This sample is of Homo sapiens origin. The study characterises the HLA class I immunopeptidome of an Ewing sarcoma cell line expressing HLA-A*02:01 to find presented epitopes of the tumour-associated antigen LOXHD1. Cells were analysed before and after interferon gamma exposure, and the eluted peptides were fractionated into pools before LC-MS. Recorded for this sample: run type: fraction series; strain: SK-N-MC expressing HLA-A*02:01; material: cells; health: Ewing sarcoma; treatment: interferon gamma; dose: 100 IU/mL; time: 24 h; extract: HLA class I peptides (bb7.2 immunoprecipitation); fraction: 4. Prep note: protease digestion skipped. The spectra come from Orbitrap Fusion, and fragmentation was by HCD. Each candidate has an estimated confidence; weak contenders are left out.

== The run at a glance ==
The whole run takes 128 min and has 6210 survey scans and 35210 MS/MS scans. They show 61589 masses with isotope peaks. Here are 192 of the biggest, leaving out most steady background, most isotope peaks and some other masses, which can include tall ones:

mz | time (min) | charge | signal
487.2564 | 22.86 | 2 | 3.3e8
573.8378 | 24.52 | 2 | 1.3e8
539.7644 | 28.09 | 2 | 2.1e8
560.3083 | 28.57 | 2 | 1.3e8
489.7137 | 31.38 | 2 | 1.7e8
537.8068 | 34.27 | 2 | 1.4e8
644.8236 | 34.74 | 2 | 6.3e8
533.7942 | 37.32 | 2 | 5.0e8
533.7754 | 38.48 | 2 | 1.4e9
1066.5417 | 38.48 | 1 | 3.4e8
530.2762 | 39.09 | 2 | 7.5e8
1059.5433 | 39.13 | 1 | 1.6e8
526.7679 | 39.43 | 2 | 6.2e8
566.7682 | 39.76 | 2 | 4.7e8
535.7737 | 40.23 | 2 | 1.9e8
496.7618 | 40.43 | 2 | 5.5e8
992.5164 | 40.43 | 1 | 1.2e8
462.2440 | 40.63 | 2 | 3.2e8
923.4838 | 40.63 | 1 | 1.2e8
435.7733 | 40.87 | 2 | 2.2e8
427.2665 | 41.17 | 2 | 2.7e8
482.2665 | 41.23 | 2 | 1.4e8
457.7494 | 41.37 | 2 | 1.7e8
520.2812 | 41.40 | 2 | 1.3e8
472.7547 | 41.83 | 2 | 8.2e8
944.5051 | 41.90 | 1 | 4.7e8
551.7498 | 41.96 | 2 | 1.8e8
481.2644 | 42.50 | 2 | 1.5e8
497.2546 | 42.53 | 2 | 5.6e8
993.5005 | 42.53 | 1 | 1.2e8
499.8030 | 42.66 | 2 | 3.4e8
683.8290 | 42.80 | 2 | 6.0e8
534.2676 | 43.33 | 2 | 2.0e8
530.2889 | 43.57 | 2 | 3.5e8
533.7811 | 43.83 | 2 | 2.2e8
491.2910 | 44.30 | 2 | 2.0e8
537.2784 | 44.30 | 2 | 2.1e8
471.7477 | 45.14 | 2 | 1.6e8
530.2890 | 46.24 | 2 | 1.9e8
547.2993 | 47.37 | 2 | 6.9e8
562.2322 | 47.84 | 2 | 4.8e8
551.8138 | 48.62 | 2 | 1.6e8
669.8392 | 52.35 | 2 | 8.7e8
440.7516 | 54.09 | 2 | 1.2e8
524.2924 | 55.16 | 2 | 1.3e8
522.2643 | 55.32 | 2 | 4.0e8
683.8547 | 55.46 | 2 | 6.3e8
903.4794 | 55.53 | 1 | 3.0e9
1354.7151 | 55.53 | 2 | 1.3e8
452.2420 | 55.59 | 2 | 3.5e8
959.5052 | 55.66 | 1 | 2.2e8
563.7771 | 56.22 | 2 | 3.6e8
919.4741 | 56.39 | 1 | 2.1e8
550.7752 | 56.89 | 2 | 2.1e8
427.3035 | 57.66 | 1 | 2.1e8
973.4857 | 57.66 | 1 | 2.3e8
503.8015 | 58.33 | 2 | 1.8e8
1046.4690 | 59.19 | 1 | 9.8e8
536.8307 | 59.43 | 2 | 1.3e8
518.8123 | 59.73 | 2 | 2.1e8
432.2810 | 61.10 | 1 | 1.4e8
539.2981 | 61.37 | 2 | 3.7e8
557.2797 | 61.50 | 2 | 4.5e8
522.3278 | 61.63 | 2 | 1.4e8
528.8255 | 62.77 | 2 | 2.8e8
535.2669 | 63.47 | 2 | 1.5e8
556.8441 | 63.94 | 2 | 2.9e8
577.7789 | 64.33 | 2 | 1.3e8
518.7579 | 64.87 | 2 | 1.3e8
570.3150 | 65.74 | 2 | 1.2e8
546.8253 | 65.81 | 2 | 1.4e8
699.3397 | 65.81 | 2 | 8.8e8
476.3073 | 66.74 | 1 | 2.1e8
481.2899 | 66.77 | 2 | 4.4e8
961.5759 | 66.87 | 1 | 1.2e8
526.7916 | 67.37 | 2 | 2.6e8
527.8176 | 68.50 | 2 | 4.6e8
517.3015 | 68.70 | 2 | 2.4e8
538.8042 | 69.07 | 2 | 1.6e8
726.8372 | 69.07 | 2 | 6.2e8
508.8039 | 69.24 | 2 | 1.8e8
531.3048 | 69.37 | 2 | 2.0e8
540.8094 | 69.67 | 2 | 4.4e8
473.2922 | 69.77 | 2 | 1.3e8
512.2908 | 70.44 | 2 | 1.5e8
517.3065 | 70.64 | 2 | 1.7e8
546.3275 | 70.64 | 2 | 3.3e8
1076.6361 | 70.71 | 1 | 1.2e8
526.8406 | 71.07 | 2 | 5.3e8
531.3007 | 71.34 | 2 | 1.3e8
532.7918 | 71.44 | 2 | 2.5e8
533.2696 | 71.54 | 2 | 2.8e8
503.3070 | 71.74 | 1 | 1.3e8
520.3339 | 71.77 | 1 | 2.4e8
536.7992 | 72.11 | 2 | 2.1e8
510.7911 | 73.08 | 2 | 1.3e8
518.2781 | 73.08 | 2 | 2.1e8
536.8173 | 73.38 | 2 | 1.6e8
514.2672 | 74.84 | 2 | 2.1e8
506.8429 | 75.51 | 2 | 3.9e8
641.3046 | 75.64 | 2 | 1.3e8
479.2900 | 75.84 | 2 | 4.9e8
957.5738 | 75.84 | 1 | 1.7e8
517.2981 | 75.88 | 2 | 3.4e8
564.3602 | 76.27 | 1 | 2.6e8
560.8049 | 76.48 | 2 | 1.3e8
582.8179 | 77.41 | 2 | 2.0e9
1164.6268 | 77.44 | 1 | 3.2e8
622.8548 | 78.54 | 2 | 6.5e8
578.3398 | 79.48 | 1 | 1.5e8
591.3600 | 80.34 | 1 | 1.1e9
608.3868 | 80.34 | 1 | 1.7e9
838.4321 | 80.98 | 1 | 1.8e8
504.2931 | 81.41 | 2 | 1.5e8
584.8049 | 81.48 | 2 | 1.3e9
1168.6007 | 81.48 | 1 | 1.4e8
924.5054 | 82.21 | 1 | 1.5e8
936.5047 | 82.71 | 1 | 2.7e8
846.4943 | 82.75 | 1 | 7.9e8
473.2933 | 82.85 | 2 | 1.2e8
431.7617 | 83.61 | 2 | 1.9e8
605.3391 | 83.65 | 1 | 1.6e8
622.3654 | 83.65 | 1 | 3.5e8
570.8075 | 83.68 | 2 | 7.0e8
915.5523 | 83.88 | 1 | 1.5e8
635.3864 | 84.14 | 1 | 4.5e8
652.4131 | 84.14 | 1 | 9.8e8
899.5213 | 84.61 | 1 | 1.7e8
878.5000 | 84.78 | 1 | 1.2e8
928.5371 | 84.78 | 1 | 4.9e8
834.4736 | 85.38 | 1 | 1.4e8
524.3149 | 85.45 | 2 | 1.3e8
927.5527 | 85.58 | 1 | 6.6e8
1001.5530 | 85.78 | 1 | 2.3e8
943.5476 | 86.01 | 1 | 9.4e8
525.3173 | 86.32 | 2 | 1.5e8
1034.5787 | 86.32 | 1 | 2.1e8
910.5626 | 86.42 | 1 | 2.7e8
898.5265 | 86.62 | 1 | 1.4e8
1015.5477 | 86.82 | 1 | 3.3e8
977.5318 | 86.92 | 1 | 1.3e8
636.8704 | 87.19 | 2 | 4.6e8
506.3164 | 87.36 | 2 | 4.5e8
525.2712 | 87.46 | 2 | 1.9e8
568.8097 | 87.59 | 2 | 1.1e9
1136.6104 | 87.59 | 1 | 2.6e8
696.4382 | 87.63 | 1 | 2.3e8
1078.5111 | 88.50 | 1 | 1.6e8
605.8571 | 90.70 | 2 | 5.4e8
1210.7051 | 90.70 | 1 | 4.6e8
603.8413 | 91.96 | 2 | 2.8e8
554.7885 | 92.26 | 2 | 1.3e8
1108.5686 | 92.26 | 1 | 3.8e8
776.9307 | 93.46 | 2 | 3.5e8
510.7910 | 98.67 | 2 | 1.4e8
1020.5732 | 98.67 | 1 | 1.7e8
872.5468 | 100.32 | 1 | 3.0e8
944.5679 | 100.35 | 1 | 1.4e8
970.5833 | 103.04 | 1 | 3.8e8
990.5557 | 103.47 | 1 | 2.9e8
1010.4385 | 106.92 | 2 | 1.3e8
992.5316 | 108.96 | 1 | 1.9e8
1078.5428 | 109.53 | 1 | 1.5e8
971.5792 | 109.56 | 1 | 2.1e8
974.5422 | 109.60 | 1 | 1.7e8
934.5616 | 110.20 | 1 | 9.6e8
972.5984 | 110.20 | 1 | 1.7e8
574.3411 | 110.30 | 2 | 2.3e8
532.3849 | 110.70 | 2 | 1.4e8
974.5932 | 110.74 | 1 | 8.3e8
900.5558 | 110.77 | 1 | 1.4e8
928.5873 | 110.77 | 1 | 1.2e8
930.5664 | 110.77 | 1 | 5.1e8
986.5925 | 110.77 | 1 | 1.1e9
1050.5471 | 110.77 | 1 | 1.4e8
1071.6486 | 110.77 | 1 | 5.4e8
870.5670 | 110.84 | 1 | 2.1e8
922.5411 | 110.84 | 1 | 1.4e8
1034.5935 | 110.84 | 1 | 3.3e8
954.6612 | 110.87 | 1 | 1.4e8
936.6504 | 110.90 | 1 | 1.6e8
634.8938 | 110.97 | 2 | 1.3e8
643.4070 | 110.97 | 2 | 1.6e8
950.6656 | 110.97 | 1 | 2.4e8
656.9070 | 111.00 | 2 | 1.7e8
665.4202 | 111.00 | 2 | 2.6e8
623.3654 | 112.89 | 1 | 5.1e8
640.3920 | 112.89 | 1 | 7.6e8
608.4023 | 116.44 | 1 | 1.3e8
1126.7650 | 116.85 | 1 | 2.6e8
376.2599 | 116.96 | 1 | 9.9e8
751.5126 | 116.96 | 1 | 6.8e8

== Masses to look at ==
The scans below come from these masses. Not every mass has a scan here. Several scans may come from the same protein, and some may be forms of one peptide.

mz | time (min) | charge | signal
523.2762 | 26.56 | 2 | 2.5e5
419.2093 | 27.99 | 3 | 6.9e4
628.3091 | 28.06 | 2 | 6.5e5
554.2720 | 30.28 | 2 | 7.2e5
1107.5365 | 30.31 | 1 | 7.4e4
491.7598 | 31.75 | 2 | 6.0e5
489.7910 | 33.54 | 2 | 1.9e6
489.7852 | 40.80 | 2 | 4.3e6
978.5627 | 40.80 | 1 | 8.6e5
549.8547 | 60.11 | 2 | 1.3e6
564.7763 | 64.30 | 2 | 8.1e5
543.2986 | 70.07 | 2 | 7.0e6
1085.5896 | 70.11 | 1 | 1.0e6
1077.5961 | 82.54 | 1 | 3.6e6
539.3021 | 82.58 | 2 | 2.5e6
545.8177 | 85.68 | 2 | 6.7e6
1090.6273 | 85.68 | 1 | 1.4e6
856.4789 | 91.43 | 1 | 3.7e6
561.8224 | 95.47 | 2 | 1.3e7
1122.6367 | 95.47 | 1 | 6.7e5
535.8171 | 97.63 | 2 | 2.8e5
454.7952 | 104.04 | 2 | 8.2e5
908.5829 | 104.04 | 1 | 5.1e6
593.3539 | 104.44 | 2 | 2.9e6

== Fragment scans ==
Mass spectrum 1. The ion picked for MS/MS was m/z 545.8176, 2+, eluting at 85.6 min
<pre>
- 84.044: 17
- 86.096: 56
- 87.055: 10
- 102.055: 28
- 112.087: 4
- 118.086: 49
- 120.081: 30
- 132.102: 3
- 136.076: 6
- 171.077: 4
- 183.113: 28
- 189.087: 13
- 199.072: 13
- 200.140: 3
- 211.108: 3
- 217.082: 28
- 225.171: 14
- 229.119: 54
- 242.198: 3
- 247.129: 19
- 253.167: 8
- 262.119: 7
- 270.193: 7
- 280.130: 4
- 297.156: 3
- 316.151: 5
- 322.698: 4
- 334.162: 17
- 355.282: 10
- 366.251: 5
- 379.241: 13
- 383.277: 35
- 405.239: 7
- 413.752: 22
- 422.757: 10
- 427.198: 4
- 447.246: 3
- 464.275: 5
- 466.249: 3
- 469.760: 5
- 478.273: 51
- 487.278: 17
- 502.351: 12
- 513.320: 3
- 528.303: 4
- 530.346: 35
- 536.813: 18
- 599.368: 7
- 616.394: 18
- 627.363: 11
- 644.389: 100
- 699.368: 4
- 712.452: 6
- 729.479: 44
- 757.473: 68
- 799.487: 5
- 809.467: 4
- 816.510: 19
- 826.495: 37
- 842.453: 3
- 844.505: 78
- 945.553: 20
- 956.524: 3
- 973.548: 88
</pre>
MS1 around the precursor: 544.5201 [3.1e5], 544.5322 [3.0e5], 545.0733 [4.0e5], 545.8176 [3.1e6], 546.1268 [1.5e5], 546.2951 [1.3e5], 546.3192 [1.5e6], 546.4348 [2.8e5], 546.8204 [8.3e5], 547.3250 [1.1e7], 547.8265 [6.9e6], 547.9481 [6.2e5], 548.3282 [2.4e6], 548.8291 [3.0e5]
Assignment: RLLFNLSEV
Confidence in the match: very strong
Peak labels: immonium E-H2O = 84.044, immonium L/I = 86.096, immonium N = 87.055, immonium E = 102.055, immonium R-NH3 = 112.087, y1 = 118.086, immonium F = 120.081, int. SE-CO = 189.087, int. SE-H2O = 199.072, int. SE = 217.082, y2-H2O = 229.119, a2 = 242.198, y2 = 247.129, b2-NH3 = 253.167, int. FN = 262.119, b2 = 270.193, y3-H2O = 316.151, b5^2+ = 322.698, y3 = 334.162, a3 = 355.282, b3-NH3 = 366.251, b6^2+ = 379.241, b3 = 383.277, b7-H2O^2+ = 413.752, b7^2+ = 422.757, y4 = 447.246, b8-H2O^2+ = 478.273, b8^2+ = 487.278, a4 = 502.351, b4-NH3 = 513.320, b4 = 530.346, parent-H2O^2+ = 536.813, a5 = 616.394, b5-NH3 = 627.363, b5 = 644.389, a6 = 729.479, b6 = 757.473, a7 = 816.510, b7-H2O = 826.495, b7 = 844.505, a8 = 945.553, b8-NH3 = 956.524, b8 = 973.548

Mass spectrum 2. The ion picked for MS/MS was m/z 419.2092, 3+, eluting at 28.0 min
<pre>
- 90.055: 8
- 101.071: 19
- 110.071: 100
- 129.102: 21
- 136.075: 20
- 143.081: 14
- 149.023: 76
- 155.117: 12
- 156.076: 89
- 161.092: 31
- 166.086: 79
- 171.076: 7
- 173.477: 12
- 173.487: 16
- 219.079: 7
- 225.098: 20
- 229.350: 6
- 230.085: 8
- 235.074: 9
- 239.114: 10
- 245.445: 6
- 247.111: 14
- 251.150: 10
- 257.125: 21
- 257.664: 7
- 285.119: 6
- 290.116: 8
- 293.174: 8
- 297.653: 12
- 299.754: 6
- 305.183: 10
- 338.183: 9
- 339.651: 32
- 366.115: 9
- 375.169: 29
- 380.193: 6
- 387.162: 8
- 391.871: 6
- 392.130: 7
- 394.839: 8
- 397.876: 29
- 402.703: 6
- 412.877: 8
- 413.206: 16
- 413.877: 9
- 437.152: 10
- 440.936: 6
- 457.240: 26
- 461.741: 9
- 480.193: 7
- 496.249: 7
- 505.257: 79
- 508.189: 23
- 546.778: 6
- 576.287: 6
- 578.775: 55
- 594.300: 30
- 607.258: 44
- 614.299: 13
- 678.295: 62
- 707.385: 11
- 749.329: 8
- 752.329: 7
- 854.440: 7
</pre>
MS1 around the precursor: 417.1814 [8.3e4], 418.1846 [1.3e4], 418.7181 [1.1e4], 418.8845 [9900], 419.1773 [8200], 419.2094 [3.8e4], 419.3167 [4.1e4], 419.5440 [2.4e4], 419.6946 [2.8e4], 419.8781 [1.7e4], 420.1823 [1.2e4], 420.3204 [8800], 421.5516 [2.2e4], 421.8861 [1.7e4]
Assignment: VM[Oxidation]SSQLHSLTH
Confidence in the match: very strong
Peak labels: immonium Q = 101.071, immonium H = 110.071, y1 = 156.076, y2-H2O = 239.114, b2 = 247.111, y2 = 257.125, y5^2+ = 297.653, int. LHS = 338.183, parent-CH4SO^3+ = 397.876, parent-H2O^3+ = 413.206, y4 = 457.240, y8^2+ = 461.741, y9-H2O^2+ = 496.249, y9^2+ = 505.257, y10-CH4SO^2+ = 546.778, y5-H2O = 576.287, y10^2+ = 578.775, y5 = 594.300, y6 = 707.385

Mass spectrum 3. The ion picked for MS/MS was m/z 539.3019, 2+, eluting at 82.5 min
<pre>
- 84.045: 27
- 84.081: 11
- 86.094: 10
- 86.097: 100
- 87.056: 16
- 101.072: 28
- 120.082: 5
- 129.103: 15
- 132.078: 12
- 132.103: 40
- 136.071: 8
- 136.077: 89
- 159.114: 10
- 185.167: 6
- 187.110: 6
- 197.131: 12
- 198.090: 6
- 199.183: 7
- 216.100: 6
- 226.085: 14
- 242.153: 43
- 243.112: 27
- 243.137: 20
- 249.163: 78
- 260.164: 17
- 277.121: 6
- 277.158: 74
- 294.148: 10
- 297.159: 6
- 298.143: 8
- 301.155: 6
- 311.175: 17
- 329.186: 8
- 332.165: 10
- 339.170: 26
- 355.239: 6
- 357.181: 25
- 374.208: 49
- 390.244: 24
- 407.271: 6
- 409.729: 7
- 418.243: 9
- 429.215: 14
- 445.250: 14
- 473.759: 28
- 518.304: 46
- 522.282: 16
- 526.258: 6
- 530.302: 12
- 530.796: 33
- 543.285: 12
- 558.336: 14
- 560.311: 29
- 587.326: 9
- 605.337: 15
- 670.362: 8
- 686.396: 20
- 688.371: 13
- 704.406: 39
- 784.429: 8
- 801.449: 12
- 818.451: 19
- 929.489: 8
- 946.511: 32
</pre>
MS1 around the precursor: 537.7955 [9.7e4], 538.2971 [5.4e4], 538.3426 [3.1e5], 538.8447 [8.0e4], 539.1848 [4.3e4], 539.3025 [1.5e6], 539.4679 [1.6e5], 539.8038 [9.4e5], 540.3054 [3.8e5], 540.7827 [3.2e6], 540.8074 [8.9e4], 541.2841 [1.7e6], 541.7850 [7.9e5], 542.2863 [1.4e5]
Assignment: YLLQSVNQL
Confidence in the match: very strong
Peak labels: immonium Q-NH3 = 84.045, immonium L/I = 86.097, immonium N = 87.056, immonium Q = 101.072, y1 = 132.103, immonium Y = 136.077, int. SV-CO = 159.114, int. SV = 187.110, int. QS-H2O = 198.090, int. QS = 216.100, y2-H2O = 242.153, int. NQ = 243.112, y2-NH3 = 243.137, a2 = 249.163, y2 = 260.164, b2 = 277.158, int. SVN = 301.155, int. LQS-H2O = 311.175, int. LQS = 329.186, int. LLQ = 355.239, y3-NH3 = 357.181, y3 = 374.208, b3 = 390.244, int. QSVN = 429.215, b4 = 518.304, parent-H2O^2+ = 530.302, parent-NH3^2+ = 530.796, y5-NH3 = 543.285, y5 = 560.311, b5-H2O = 587.326, b5 = 605.337, y6-H2O = 670.362, b6-H2O = 686.396, y6 = 688.371, b6 = 704.406, y7-NH3 = 784.429, y7 = 801.449, b7 = 818.451, b8-NH3 = 929.489, b8 = 946.511

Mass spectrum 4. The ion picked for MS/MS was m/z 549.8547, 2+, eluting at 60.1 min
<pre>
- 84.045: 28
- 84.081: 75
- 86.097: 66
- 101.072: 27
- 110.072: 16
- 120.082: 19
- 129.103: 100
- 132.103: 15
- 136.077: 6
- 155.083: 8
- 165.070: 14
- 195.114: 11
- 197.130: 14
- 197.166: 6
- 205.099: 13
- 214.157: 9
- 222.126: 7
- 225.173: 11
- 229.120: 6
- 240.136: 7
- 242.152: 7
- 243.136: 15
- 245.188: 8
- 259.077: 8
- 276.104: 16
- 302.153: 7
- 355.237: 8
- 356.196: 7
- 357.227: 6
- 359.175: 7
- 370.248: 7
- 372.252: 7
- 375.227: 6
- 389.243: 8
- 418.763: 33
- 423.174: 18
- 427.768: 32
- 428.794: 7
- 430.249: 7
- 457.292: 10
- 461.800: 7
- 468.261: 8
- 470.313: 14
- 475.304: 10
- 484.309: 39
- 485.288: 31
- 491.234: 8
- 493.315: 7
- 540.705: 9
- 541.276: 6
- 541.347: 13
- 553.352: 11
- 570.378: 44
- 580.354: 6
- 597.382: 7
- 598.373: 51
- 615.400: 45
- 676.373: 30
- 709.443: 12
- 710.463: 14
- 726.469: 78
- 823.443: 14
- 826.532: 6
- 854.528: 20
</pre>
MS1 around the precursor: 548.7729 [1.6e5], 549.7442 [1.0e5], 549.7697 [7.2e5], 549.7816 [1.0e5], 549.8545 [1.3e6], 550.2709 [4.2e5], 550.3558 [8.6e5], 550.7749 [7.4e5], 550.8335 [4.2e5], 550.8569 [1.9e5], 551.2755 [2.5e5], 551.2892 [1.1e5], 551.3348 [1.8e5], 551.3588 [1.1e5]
Assignment: RLSQLKQLL
Confidence in the match: very strong
Peak labels: immonium Q-NH3 = 84.045, immonium K-NH3 = 84.081, immonium L/I = 86.097, immonium Q = 101.072, y1 = 132.103, y2 = 245.188, y3-H2O = 355.237, b3 = 357.227, int. QLK = 370.248, b7-H2O^2+ = 418.763, b7^2+ = 427.768, a4 = 457.292, b4-NH3 = 468.261, b8-H2O^2+ = 475.304, b8^2+ = 484.309, b4 = 485.288, parent-NH3^2+ = 541.347, a5 = 570.378, b5 = 598.373, b6-NH3 = 709.443, b6 = 726.469, a7 = 826.532, b7 = 854.528

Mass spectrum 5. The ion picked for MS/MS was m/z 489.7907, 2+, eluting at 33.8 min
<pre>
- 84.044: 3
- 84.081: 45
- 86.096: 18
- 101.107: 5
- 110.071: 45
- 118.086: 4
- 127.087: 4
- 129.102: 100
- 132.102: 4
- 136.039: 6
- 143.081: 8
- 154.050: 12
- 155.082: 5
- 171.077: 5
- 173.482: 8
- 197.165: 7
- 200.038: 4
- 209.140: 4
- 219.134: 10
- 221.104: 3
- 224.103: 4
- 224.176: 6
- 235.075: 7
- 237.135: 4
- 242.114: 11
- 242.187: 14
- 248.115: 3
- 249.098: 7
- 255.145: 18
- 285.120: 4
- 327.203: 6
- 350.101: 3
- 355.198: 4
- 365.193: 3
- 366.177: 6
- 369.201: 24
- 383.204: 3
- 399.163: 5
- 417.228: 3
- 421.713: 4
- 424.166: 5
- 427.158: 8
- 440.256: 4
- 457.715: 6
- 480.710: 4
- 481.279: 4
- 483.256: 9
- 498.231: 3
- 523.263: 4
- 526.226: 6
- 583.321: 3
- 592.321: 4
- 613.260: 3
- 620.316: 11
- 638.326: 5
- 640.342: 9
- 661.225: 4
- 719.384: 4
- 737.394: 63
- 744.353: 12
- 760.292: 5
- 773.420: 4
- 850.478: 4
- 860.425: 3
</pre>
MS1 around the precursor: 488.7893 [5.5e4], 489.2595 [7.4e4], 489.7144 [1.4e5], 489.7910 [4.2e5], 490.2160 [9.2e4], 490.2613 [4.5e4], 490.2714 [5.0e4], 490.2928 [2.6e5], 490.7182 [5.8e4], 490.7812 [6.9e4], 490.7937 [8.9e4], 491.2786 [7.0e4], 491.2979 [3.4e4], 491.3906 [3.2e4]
Assignment: KLPGSIQHV
Confidence in the match: very strong
Peak labels: immonium Q-NH3 = 84.044, immonium K-NH3 = 84.081, immonium L/I = 86.096, a1 = 101.107, immonium H = 110.071, y1 = 118.086, int. PGS-H2O = 224.103, b2-H2O = 224.176, y2-H2O = 237.135, int. PGS = 242.114, b2 = 242.187, y2 = 255.145, int. LPGS = 355.198, y3-H2O = 365.193, y3-NH3 = 366.177, y7^2+ = 369.201, y3 = 383.204, y8-NH3^2+ = 417.228, parent-NH3^2+ = 481.279, int. PGSIQ = 483.256, y5 = 583.321, int. PGSIQH = 620.316, y6 = 640.342, y7-H2O = 719.384, y7 = 737.394, y8 = 850.478
Likely also present: SM[Oxidation]DSSHVSL (2+, m/z 489.71): y1 = 132.102, y2 = 219.134, b2 = 235.075, b3 = 350.101, b6 = 661.225, y7 = 744.353, b7 = 760.292

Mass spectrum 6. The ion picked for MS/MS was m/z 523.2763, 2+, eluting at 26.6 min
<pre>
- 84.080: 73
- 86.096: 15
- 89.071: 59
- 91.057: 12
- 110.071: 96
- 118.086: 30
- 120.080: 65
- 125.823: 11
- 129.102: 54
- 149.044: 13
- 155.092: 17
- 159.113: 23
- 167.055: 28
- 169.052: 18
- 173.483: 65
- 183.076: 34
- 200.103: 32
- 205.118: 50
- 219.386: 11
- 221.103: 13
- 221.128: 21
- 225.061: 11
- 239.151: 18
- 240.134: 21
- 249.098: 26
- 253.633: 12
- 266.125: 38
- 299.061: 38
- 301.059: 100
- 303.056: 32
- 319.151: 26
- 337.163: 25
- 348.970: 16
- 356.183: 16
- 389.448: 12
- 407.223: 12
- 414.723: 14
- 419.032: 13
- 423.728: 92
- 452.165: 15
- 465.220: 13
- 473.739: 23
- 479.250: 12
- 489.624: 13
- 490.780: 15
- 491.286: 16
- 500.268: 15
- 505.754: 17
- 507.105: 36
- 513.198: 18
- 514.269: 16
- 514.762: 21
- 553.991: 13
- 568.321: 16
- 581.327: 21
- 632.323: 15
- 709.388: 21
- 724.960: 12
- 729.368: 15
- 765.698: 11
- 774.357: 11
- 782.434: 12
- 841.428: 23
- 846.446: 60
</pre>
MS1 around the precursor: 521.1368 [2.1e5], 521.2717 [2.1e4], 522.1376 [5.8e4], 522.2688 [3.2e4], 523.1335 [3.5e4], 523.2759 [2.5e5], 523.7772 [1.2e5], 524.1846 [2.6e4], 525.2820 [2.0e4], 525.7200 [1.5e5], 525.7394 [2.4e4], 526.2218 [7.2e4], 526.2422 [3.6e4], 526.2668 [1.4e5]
Assignment: AQHQKTFSV
Confidence in the match: very strong
Peak labels: immonium K-NH3 = 84.080, immonium H = 110.071, y1 = 118.086, immonium F = 120.080, b2-NH3 = 183.076, b2 = 200.103, y2 = 205.118, b3-H2O = 319.151, b3 = 337.163, y7-H2O^2+ = 414.723, y7^2+ = 423.728, b4 = 465.220, parent-H2O^2+ = 514.269, parent-NH3^2+ = 514.762, y5 = 581.327, y6 = 709.388, b7 = 841.428, y7 = 846.446

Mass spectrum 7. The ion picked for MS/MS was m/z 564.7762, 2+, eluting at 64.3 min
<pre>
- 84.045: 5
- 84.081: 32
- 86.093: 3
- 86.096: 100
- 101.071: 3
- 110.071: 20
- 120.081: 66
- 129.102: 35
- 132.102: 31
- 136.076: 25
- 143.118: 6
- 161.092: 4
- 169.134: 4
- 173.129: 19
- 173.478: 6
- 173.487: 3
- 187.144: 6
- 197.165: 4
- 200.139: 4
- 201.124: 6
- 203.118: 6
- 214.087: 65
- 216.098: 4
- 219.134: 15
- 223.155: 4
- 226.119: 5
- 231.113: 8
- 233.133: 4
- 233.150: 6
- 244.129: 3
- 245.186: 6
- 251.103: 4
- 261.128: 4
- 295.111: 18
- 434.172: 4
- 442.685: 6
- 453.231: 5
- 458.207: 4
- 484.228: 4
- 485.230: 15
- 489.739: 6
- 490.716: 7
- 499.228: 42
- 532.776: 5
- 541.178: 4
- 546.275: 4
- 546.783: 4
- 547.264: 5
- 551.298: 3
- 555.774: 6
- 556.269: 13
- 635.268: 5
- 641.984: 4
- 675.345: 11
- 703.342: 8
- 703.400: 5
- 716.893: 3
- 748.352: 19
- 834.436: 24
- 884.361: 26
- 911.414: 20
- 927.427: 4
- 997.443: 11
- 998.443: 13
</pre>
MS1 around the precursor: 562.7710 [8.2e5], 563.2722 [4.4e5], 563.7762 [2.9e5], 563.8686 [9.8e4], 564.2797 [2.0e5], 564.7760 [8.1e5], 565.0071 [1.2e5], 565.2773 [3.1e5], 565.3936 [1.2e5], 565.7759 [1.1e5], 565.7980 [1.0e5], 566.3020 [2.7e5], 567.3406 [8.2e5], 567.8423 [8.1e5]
Assignment: FM[Oxidation]MDKTNIL
Confidence in the match: very strong
Peak labels: immonium K-NH3 = 84.081, immonium L/I = 86.096, immonium F = 120.081, y1 = 132.102, int. TN = 216.098, b2-CH4SO = 231.113, int. DK = 244.129, y2 = 245.186, b2 = 295.111, b7-NH3^2+ = 434.172, b7^2+ = 442.685, b8-NH3^2+ = 490.716, b8^2+ = 499.228, parent-CH4SO^2+ = 532.776, b4 = 541.178, parent-H2O^2+ = 555.774, y6 = 703.400, y7 = 834.436, b7 = 884.361, b8 = 997.443, b8 isotope = 998.443

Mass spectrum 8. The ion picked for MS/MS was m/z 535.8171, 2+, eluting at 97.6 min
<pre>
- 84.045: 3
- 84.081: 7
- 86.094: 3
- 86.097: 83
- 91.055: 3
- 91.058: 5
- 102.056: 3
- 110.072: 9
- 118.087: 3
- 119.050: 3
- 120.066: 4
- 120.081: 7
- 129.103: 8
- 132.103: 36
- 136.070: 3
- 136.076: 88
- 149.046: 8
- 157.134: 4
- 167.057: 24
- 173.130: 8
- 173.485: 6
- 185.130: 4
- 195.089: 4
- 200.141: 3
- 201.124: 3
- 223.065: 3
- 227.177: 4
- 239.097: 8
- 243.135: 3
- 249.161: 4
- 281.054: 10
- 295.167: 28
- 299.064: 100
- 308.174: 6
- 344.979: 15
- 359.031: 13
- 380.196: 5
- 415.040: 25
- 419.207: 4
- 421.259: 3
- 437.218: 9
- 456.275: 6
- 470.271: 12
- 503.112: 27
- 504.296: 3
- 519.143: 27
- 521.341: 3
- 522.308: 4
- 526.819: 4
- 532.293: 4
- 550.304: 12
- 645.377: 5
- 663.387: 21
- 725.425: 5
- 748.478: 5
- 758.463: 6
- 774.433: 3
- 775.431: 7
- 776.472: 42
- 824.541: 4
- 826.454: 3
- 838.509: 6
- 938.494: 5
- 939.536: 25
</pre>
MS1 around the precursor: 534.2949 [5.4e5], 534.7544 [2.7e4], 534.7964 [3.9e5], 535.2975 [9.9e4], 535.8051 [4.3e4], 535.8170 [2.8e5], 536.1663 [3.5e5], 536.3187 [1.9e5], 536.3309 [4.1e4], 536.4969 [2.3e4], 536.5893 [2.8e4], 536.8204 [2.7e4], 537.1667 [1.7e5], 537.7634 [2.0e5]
Assignment: ELHGLLLYI
Confidence in the match: very strong
Peak labels: immonium E-H2O = 84.045, immonium L/I = 86.097, a1 = 102.056, immonium H = 110.072, y1 = 132.103, immonium Y = 136.076, int. HG = 195.089, int. LL = 227.177, b2 = 243.135, y2 = 295.167, int. LHG = 308.174, b3 = 380.196, b4-H2O = 419.207, int. LHGL = 421.259, b4 = 437.218, b8^2+ = 470.271, y4 = 521.341, a5 = 522.308, parent-H2O^2+ = 526.819, b5-H2O = 532.293, b5 = 550.304, b6-H2O = 645.377, b6 = 663.387, a7 = 748.478, b7-H2O = 758.463, b7 = 776.472, b8 = 939.536

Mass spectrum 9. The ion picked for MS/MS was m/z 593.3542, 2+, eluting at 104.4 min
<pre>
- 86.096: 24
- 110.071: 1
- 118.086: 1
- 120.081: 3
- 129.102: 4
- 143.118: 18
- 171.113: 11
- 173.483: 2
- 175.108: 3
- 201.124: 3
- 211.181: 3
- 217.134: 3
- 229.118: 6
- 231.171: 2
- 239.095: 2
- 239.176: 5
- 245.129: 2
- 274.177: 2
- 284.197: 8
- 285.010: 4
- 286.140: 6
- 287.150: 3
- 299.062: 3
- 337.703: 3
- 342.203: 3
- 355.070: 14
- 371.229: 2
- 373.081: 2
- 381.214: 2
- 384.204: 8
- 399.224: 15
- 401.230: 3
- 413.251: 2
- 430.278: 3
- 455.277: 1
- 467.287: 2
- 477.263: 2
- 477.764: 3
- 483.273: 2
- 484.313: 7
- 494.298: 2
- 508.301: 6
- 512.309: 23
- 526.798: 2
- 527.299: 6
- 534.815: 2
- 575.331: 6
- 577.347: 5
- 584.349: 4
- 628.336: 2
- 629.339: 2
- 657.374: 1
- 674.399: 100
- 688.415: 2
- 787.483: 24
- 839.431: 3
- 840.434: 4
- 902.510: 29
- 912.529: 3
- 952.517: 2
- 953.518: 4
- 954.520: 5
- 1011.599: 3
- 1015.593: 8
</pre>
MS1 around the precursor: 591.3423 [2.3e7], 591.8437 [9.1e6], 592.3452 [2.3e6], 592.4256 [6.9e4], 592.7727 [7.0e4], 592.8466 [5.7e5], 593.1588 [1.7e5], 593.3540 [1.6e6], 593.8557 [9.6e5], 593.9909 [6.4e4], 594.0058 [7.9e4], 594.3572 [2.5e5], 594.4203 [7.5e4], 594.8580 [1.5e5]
Assignment: GLLDLPFRVGV
Confidence in the match: very strong
Peak labels: immonium L/I = 86.096, y1 = 118.086, immonium F = 120.081, a2 = 143.118, b2 = 171.113, y2 = 175.108, int. LD-CO = 201.124, int. PF-CO = 217.134, int. LD = 229.118, int. PF = 245.129, y3 = 274.177, b3 = 284.197, y6^2+ = 337.703, int. LLD = 342.203, a4 = 371.229, b4-H2O = 381.214, b4 = 399.224, int. PFR = 401.230, y4-NH3 = 413.251, y4 = 430.278, a5 = 484.313, b5-H2O = 494.298, y9^2+ = 508.301, b5 = 512.309, b10^2+ = 534.815, y5 = 577.347, parent-H2O^2+ = 584.349, y6-NH3 = 657.374, y6 = 674.399, y7 = 787.483, y8 = 902.510, b8 = 912.529, b9 = 1011.599, y9 = 1015.593

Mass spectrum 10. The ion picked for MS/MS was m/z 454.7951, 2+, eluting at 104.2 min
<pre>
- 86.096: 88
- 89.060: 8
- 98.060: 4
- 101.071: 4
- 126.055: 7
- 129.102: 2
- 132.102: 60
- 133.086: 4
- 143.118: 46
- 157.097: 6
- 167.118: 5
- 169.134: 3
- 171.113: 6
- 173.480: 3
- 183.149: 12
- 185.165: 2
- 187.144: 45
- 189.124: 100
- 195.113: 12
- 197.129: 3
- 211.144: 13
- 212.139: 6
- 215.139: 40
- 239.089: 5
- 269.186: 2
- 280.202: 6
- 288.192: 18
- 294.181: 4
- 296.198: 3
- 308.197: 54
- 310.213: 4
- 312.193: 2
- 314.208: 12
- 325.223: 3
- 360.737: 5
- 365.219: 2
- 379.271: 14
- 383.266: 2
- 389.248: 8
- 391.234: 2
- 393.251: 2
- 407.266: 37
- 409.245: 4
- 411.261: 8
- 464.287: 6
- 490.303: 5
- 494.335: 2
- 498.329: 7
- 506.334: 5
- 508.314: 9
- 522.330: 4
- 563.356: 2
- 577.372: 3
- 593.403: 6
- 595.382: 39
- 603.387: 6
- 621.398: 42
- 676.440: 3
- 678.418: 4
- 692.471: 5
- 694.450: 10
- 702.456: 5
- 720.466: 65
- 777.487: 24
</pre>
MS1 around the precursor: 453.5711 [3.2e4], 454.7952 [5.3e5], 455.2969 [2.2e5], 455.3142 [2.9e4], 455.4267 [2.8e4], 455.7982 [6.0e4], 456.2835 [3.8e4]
Assignment: TLVPPLVGL
Confidence in the match: very strong
Peak labels: immonium L/I = 86.096, int. VG-CO = 129.102, y1 = 132.102, int. VG = 157.097, int. PP-CO = 167.118, y2-H2O = 171.113, int. PL-CO = 183.149, a2 = 187.144, y2 = 189.124, int. PP = 195.113, b2-H2O = 197.129, int. PL = 211.144, b2 = 215.139, y3 = 288.192, int. VPP = 294.181, b3-H2O = 296.198, int. PPL = 308.197, int. LVP = 310.213, b3 = 314.208, y4-H2O = 383.266, b4-H2O = 393.251, int. LVPP = 407.266, b4 = 411.261, int. PPLVG = 464.287, b5-H2O = 490.303, y5 = 498.329, b5 = 508.314, a6 = 593.403, y6 = 595.382, b6-H2O = 603.387, b6 = 621.398, a7 = 692.471, y7 = 694.450, b7-H2O = 702.456, b7 = 720.466, b8 = 777.487

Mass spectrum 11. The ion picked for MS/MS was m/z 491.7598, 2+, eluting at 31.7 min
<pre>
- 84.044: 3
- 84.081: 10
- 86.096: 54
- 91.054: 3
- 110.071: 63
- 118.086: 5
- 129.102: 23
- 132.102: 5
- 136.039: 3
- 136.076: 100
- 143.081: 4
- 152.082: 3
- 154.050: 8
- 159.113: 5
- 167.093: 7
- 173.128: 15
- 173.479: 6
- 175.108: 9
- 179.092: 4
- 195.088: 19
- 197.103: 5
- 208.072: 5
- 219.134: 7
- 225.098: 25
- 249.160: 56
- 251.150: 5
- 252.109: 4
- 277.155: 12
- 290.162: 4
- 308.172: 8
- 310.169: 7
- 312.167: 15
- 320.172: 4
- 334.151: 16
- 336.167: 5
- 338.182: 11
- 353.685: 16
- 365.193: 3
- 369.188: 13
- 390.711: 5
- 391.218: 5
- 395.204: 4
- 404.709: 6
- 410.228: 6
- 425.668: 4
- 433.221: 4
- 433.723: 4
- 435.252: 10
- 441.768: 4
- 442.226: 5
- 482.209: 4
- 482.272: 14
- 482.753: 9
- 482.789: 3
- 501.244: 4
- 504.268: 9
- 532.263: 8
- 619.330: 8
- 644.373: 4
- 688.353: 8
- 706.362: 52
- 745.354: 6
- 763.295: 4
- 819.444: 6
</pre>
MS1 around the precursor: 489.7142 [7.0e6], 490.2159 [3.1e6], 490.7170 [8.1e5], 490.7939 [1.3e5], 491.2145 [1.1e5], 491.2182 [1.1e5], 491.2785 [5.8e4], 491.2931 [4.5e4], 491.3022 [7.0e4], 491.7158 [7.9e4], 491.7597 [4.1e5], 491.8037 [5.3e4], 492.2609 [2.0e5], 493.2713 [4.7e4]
Assignment: YISHLGHGV
Confidence in the match: very strong
Peak labels: immonium L/I = 86.096, immonium H = 110.071, y1 = 118.086, immonium Y = 136.076, int. GH-CO = 167.093, y2 = 175.108, int. GH = 195.088, int. SH-CO = 197.103, int. SH = 225.098, a2 = 249.160, int. HL = 251.150, int. GHG = 252.109, b2 = 277.155, int. HLG = 308.172, y6^2+ = 310.169, y3 = 312.167, int. ISH-H2O = 320.172, int. ISH = 338.182, y7^2+ = 353.685, int. LGHG = 365.193, y4 = 369.188, int. SHLG = 395.204, b7^2+ = 404.709, y8^2+ = 410.228, b8^2+ = 433.221, b8^2+ isotope = 433.723, y5 = 482.272, parent-H2O^2+ = 482.753, b4 = 501.244, y6 = 619.330, y7-H2O = 688.353, y7 = 706.362, y8 = 819.444

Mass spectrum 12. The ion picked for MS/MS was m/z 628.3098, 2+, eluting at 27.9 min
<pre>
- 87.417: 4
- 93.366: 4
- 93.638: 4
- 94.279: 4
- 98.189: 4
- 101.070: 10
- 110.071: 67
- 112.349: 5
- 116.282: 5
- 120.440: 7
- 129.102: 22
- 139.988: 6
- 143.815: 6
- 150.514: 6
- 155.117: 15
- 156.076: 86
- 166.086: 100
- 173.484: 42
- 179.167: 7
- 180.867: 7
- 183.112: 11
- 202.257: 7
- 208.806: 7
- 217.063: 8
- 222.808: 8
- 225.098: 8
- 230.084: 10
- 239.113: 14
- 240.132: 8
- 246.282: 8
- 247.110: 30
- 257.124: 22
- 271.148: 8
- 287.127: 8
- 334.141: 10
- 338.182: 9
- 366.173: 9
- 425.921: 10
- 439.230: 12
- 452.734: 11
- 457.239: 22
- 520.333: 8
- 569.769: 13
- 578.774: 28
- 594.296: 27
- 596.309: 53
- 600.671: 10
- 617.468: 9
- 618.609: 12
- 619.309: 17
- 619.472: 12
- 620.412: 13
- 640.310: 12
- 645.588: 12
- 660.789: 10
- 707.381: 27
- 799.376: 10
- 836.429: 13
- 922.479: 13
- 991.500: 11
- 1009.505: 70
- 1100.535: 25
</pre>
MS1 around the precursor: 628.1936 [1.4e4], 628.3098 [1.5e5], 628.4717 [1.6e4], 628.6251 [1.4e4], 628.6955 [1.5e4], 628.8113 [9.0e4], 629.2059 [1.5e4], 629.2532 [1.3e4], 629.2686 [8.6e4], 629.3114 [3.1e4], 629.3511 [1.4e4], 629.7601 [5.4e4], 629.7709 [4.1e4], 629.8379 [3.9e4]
The same neutral mass as scan 2, at another charge and at about the same time. Recurring here: scan 2's b2, y1, y2, y4, y5, y6 and y10^2+.
Assignment: VM[Oxidation]SSQLHSLTH
Confidence in the match: very strong
Peak labels: immonium Q = 101.070, immonium H = 110.071, y1 = 156.076, b2-CH4SO = 183.112, int. HS = 225.098, y2-H2O = 239.113, b2 = 247.110, y2 = 257.124, b3 = 334.141, int. LHS = 338.182, y4-H2O = 439.230, y8-H2O^2+ = 452.734, y4 = 457.239, y10-H2O^2+ = 569.769, y10^2+ = 578.774, y5 = 594.296, parent-CH4SO^2+ = 596.309, parent-H2O^2+ = 619.309, y6 = 707.381, b7 = 799.376, y8 = 922.479, y9-H2O = 991.500, y9 = 1009.505, b10 = 1100.535

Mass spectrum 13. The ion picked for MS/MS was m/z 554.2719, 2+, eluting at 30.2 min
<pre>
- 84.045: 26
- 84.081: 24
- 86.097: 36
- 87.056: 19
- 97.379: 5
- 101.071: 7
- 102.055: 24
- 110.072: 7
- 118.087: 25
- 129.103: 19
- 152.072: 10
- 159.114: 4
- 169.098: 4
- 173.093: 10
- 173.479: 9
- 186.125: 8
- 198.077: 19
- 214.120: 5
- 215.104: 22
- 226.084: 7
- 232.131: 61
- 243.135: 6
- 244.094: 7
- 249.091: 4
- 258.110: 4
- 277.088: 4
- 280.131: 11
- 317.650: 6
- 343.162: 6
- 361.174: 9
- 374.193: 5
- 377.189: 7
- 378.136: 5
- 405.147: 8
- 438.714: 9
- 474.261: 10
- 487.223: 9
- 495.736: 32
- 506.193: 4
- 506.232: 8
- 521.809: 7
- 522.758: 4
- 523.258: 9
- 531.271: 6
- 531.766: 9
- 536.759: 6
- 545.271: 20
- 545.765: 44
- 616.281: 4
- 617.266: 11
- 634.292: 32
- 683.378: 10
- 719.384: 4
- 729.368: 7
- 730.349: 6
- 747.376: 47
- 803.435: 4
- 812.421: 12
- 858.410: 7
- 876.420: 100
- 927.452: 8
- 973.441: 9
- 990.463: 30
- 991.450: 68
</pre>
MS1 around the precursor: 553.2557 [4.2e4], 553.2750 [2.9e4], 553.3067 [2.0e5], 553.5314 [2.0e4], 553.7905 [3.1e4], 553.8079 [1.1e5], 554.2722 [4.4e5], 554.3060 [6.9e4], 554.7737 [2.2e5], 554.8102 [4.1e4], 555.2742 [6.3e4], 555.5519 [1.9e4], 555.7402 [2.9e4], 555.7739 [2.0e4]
Assignment: KTM[Oxidation]EQLENV
Confidence in the match: very strong
Peak labels: immonium E-H2O = 84.045, immonium K-NH3 = 84.081, immonium L/I = 86.097, immonium N = 87.056, immonium Q = 101.071, immonium E = 102.055, y1 = 118.087, y2-H2O = 214.120, y2-NH3 = 215.104, int. EN-H2O = 226.084, y2 = 232.131, int. LE = 243.135, int. EN = 244.094, int. TM[Oxidation] = 249.091, int. EQ = 258.110, int. M[Oxidation]E = 277.088, b5^2+ = 317.650, y3-H2O = 343.162, y3 = 361.174, b6^2+ = 374.193, b3 = 377.189, int. TM[Oxidation]E = 378.136, int. M[Oxidation]EQ = 405.147, b7^2+ = 438.714, y4 = 474.261, b8-NH3^2+ = 487.223, b8^2+ = 495.736, int. TM[Oxidation]EQ = 506.193, b4 = 506.232, parent-H2O^2+ = 545.271, parent-NH3^2+ = 545.765, b5-H2O = 616.281, b5-NH3 = 617.266, b5 = 634.292, b6-CH4SO = 683.378, a6 = 719.384, b6-H2O = 729.368, b6-NH3 = 730.349, b6 = 747.376, b7-CH4SO = 812.421, b7-H2O = 858.410, b7 = 876.420, b8-NH3 = 973.441, b8 = 990.463

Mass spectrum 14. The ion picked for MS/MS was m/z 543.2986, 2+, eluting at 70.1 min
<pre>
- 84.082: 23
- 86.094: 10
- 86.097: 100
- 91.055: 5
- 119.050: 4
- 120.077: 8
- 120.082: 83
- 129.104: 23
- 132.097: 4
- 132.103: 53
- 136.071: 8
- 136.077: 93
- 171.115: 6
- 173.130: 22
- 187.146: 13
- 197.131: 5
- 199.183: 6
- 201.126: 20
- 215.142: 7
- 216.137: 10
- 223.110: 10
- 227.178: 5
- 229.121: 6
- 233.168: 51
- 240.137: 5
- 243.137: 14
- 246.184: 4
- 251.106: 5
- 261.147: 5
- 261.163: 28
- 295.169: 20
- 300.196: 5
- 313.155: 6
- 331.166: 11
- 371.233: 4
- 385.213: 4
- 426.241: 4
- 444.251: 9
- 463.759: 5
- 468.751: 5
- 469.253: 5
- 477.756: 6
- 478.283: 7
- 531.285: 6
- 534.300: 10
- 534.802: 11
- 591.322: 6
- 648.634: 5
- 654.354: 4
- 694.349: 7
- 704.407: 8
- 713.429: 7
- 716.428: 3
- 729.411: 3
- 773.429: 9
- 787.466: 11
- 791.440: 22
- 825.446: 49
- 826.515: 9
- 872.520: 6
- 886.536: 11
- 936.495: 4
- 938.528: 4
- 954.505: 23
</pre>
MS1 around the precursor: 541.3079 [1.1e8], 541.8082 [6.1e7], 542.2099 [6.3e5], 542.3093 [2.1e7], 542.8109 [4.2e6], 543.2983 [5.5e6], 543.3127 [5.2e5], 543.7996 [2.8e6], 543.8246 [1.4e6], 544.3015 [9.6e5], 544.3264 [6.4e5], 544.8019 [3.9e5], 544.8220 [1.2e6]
Assignment: FLSKDISYL
Confidence in the match: very strong
Peak labels: immonium K-NH3 = 84.082, immonium L/I = 86.097, immonium F = 120.082, y1 = 132.103, immonium Y = 136.077, int. SK = 216.137, int. SY-CO = 223.110, int. DI = 229.121, a2 = 233.168, int. SY = 251.106, b2 = 261.163, y2 = 295.169, int. SKD-H2O = 313.155, int. SKD = 331.166, int. LSKD = 444.251, b8-H2O^2+ = 468.751, b8-H2O^2+ isotope = 469.253, b8^2+ = 477.756, parent-H2O^2+ = 534.300, parent-H2O^2+ isotope = 534.802, b5 = 591.322, b6 = 704.407, b7-H2O = 773.429, b7 = 791.440, y7 = 825.446, b8-H2O = 936.495, y8 = 938.528, b8 = 954.505
Likely also present: SLVAVELEKV (2+, m/z 543.82): b2 = 201.126, y2 = 246.184, b3 = 300.196, b4 = 371.233, y6 = 716.428, y7 = 787.466, y8 = 886.536

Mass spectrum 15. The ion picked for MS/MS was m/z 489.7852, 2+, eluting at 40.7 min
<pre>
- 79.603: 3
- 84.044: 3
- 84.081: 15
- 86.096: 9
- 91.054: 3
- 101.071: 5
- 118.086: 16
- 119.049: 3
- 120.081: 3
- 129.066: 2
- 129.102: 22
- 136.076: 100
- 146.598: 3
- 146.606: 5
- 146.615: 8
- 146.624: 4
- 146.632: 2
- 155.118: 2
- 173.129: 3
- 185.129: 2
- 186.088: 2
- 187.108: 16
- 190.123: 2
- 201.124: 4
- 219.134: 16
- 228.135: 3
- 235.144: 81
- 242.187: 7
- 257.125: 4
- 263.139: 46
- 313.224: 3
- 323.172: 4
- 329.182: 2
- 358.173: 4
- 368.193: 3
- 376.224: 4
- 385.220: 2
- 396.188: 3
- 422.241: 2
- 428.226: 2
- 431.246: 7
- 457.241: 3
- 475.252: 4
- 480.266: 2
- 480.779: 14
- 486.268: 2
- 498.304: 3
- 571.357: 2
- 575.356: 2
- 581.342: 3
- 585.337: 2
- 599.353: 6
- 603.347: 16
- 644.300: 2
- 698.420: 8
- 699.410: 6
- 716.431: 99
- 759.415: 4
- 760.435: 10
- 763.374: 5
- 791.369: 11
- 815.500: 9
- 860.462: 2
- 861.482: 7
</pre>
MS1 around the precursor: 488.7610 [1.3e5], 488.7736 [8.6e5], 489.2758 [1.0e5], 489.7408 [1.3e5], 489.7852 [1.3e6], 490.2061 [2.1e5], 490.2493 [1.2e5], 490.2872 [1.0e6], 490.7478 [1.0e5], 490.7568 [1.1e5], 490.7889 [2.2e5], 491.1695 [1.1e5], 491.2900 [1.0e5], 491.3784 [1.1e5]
Assignment: YVLKAGQTV
Confidence in the match: very strong
Peak labels: immonium Q-NH3 = 84.044, immonium K-NH3 = 84.081, immonium L/I = 86.096, immonium Q = 101.071, y1 = 118.086, int. AG = 129.066, immonium Y = 136.076, int. GQ = 186.088, y2-H2O = 201.124, y2 = 219.134, a2 = 235.144, int. LK = 242.187, int. AGQ = 257.125, b2 = 263.139, int. LKA = 313.224, y3-H2O = 329.182, int. AGQT = 358.173, b3 = 376.224, int. KAGQ = 385.220, b8-H2O^2+ = 422.241, b8^2+ = 431.246, y5-H2O = 457.241, y5 = 475.252, parent-H2O^2+ = 480.779, b5 = 575.356, y6-H2O = 585.337, y6 = 603.347, y7-H2O = 698.420, y7-NH3 = 699.410, y7 = 716.431, b7 = 760.435, y8 = 815.500, b8 = 861.482

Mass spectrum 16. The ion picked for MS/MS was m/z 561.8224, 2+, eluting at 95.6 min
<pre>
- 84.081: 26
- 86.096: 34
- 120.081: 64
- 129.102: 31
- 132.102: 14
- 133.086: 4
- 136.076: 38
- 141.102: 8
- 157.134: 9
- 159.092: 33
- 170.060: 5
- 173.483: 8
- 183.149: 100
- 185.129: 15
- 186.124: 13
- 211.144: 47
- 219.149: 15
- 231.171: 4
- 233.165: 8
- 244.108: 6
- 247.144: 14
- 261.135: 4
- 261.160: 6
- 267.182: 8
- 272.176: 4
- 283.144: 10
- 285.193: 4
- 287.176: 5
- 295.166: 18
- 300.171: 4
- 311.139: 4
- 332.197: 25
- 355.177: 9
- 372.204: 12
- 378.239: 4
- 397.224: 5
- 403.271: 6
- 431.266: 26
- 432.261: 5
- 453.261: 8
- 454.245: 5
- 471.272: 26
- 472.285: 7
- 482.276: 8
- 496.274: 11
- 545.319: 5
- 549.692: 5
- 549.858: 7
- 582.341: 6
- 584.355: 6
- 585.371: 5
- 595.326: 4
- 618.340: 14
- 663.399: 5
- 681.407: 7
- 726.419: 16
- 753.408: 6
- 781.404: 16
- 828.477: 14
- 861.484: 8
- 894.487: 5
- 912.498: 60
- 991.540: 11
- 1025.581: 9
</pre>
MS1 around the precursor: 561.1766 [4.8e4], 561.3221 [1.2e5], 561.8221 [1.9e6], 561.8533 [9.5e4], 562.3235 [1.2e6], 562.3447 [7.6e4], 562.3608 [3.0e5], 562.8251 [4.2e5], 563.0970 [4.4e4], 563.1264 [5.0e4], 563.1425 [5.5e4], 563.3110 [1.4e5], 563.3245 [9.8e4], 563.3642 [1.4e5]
Assignment: PLWGKVFYL
Confidence in the match: very strong
Peak labels: immonium K-NH3 = 84.081, immonium L/I = 86.096, immonium F = 120.081, y1 = 132.102, immonium Y = 136.076, immonium W = 159.092, a2 = 183.149, int. GK = 186.124, b2 = 211.144, int. VF-CO = 219.149, int. WG = 244.108, int. VF = 247.144, int. LW-CO = 272.176, int. FY-CO = 283.144, int. GKV = 285.193, y2 = 295.166, int. LW = 300.171, int. FY = 311.139, int. WGK = 372.204, b3 = 397.224, int. GKVF = 432.261, b4 = 454.245, int. WGKV = 471.272, b8^2+ = 496.274, b5 = 582.341, b6-H2O = 663.399, b6 = 681.407, y6 = 726.419, b7 = 828.477, y7 = 912.498, b8 = 991.540, y8 = 1025.581

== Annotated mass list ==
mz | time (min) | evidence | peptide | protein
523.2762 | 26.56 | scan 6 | AQHQKTFSV | EXOC6
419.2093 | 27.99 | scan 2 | VM[Oxidation]SSQLHSLTH | NGDN
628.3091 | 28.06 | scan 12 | VM[Oxidation]SSQLHSLTH | NGDN
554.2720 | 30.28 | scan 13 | KTM[Oxidation]EQLENV | EXOC6
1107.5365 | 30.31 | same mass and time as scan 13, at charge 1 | KTM[Oxidation]EQLENV | EXOC6
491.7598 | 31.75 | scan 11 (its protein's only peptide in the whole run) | YISHLGHGV | AHRR (rests on one peptide)
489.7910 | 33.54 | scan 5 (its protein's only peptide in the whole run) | KLPGSIQHV | TBC1D22A (rests on one peptide)
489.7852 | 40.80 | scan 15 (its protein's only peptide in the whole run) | YVLKAGQTV | LMNB1 (rests on one peptide)
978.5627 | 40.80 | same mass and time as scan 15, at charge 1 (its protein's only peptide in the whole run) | YVLKAGQTV | LMNB1 (rests on one peptide)
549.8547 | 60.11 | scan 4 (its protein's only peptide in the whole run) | RLSQLKQLL | CCDC124 (rests on one peptide)
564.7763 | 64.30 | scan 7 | FM[Oxidation]MDKTNIL | SMCHD1
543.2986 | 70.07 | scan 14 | FLSKDISYL | DBF4
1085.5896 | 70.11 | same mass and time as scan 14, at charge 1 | FLSKDISYL | DBF4
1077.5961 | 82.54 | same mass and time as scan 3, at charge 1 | YLLQSVNQL | SMCHD1
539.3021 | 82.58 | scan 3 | YLLQSVNQL | SMCHD1
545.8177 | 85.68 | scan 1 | RLLFNLSEV | MMS22L
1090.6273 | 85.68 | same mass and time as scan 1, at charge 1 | RLLFNLSEV | MMS22L
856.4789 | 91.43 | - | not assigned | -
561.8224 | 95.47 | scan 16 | PLWGKVFYL | DBF4
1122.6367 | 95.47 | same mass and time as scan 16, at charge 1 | PLWGKVFYL | DBF4
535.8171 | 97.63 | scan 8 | ELHGLLLYI | MMS22L
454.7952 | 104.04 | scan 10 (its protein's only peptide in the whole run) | TLVPPLVGL | SLC41A3 (rests on one peptide)
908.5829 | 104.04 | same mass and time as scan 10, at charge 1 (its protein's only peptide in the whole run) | TLVPPLVGL | SLC41A3 (rests on one peptide)
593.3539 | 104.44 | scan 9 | GLLDLPFRVGV | SMCHD1

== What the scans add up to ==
- Scans 1 and 8: 2 peptides of Protein MMS22-like (MMS22L, Q6ZRQ5). These scans cover residues 173-181 and 858-866 of its 1243 residues.
- Scans 3, 7 and 9: 3 peptides of Structural maintenance of chromosomes flexible hinge domain-containing protein 1 (SMCHD1, A6NHR9). These scans cover residues 98-106, 829-839 and 1466-1474 of its 2005 residues.
- Scans 6 and 13: 2 peptides of Exocyst complex component 6 (EXOC6, Q8TAG9). These scans cover residues 159-167 and 222-230 of its 804 residues.
- Scans 14 and 16: 2 peptides of Protein DBF4 homolog A (DBF4, Q9UBU7). These scans cover residues 45-53 and 78-86 of its 674 residues.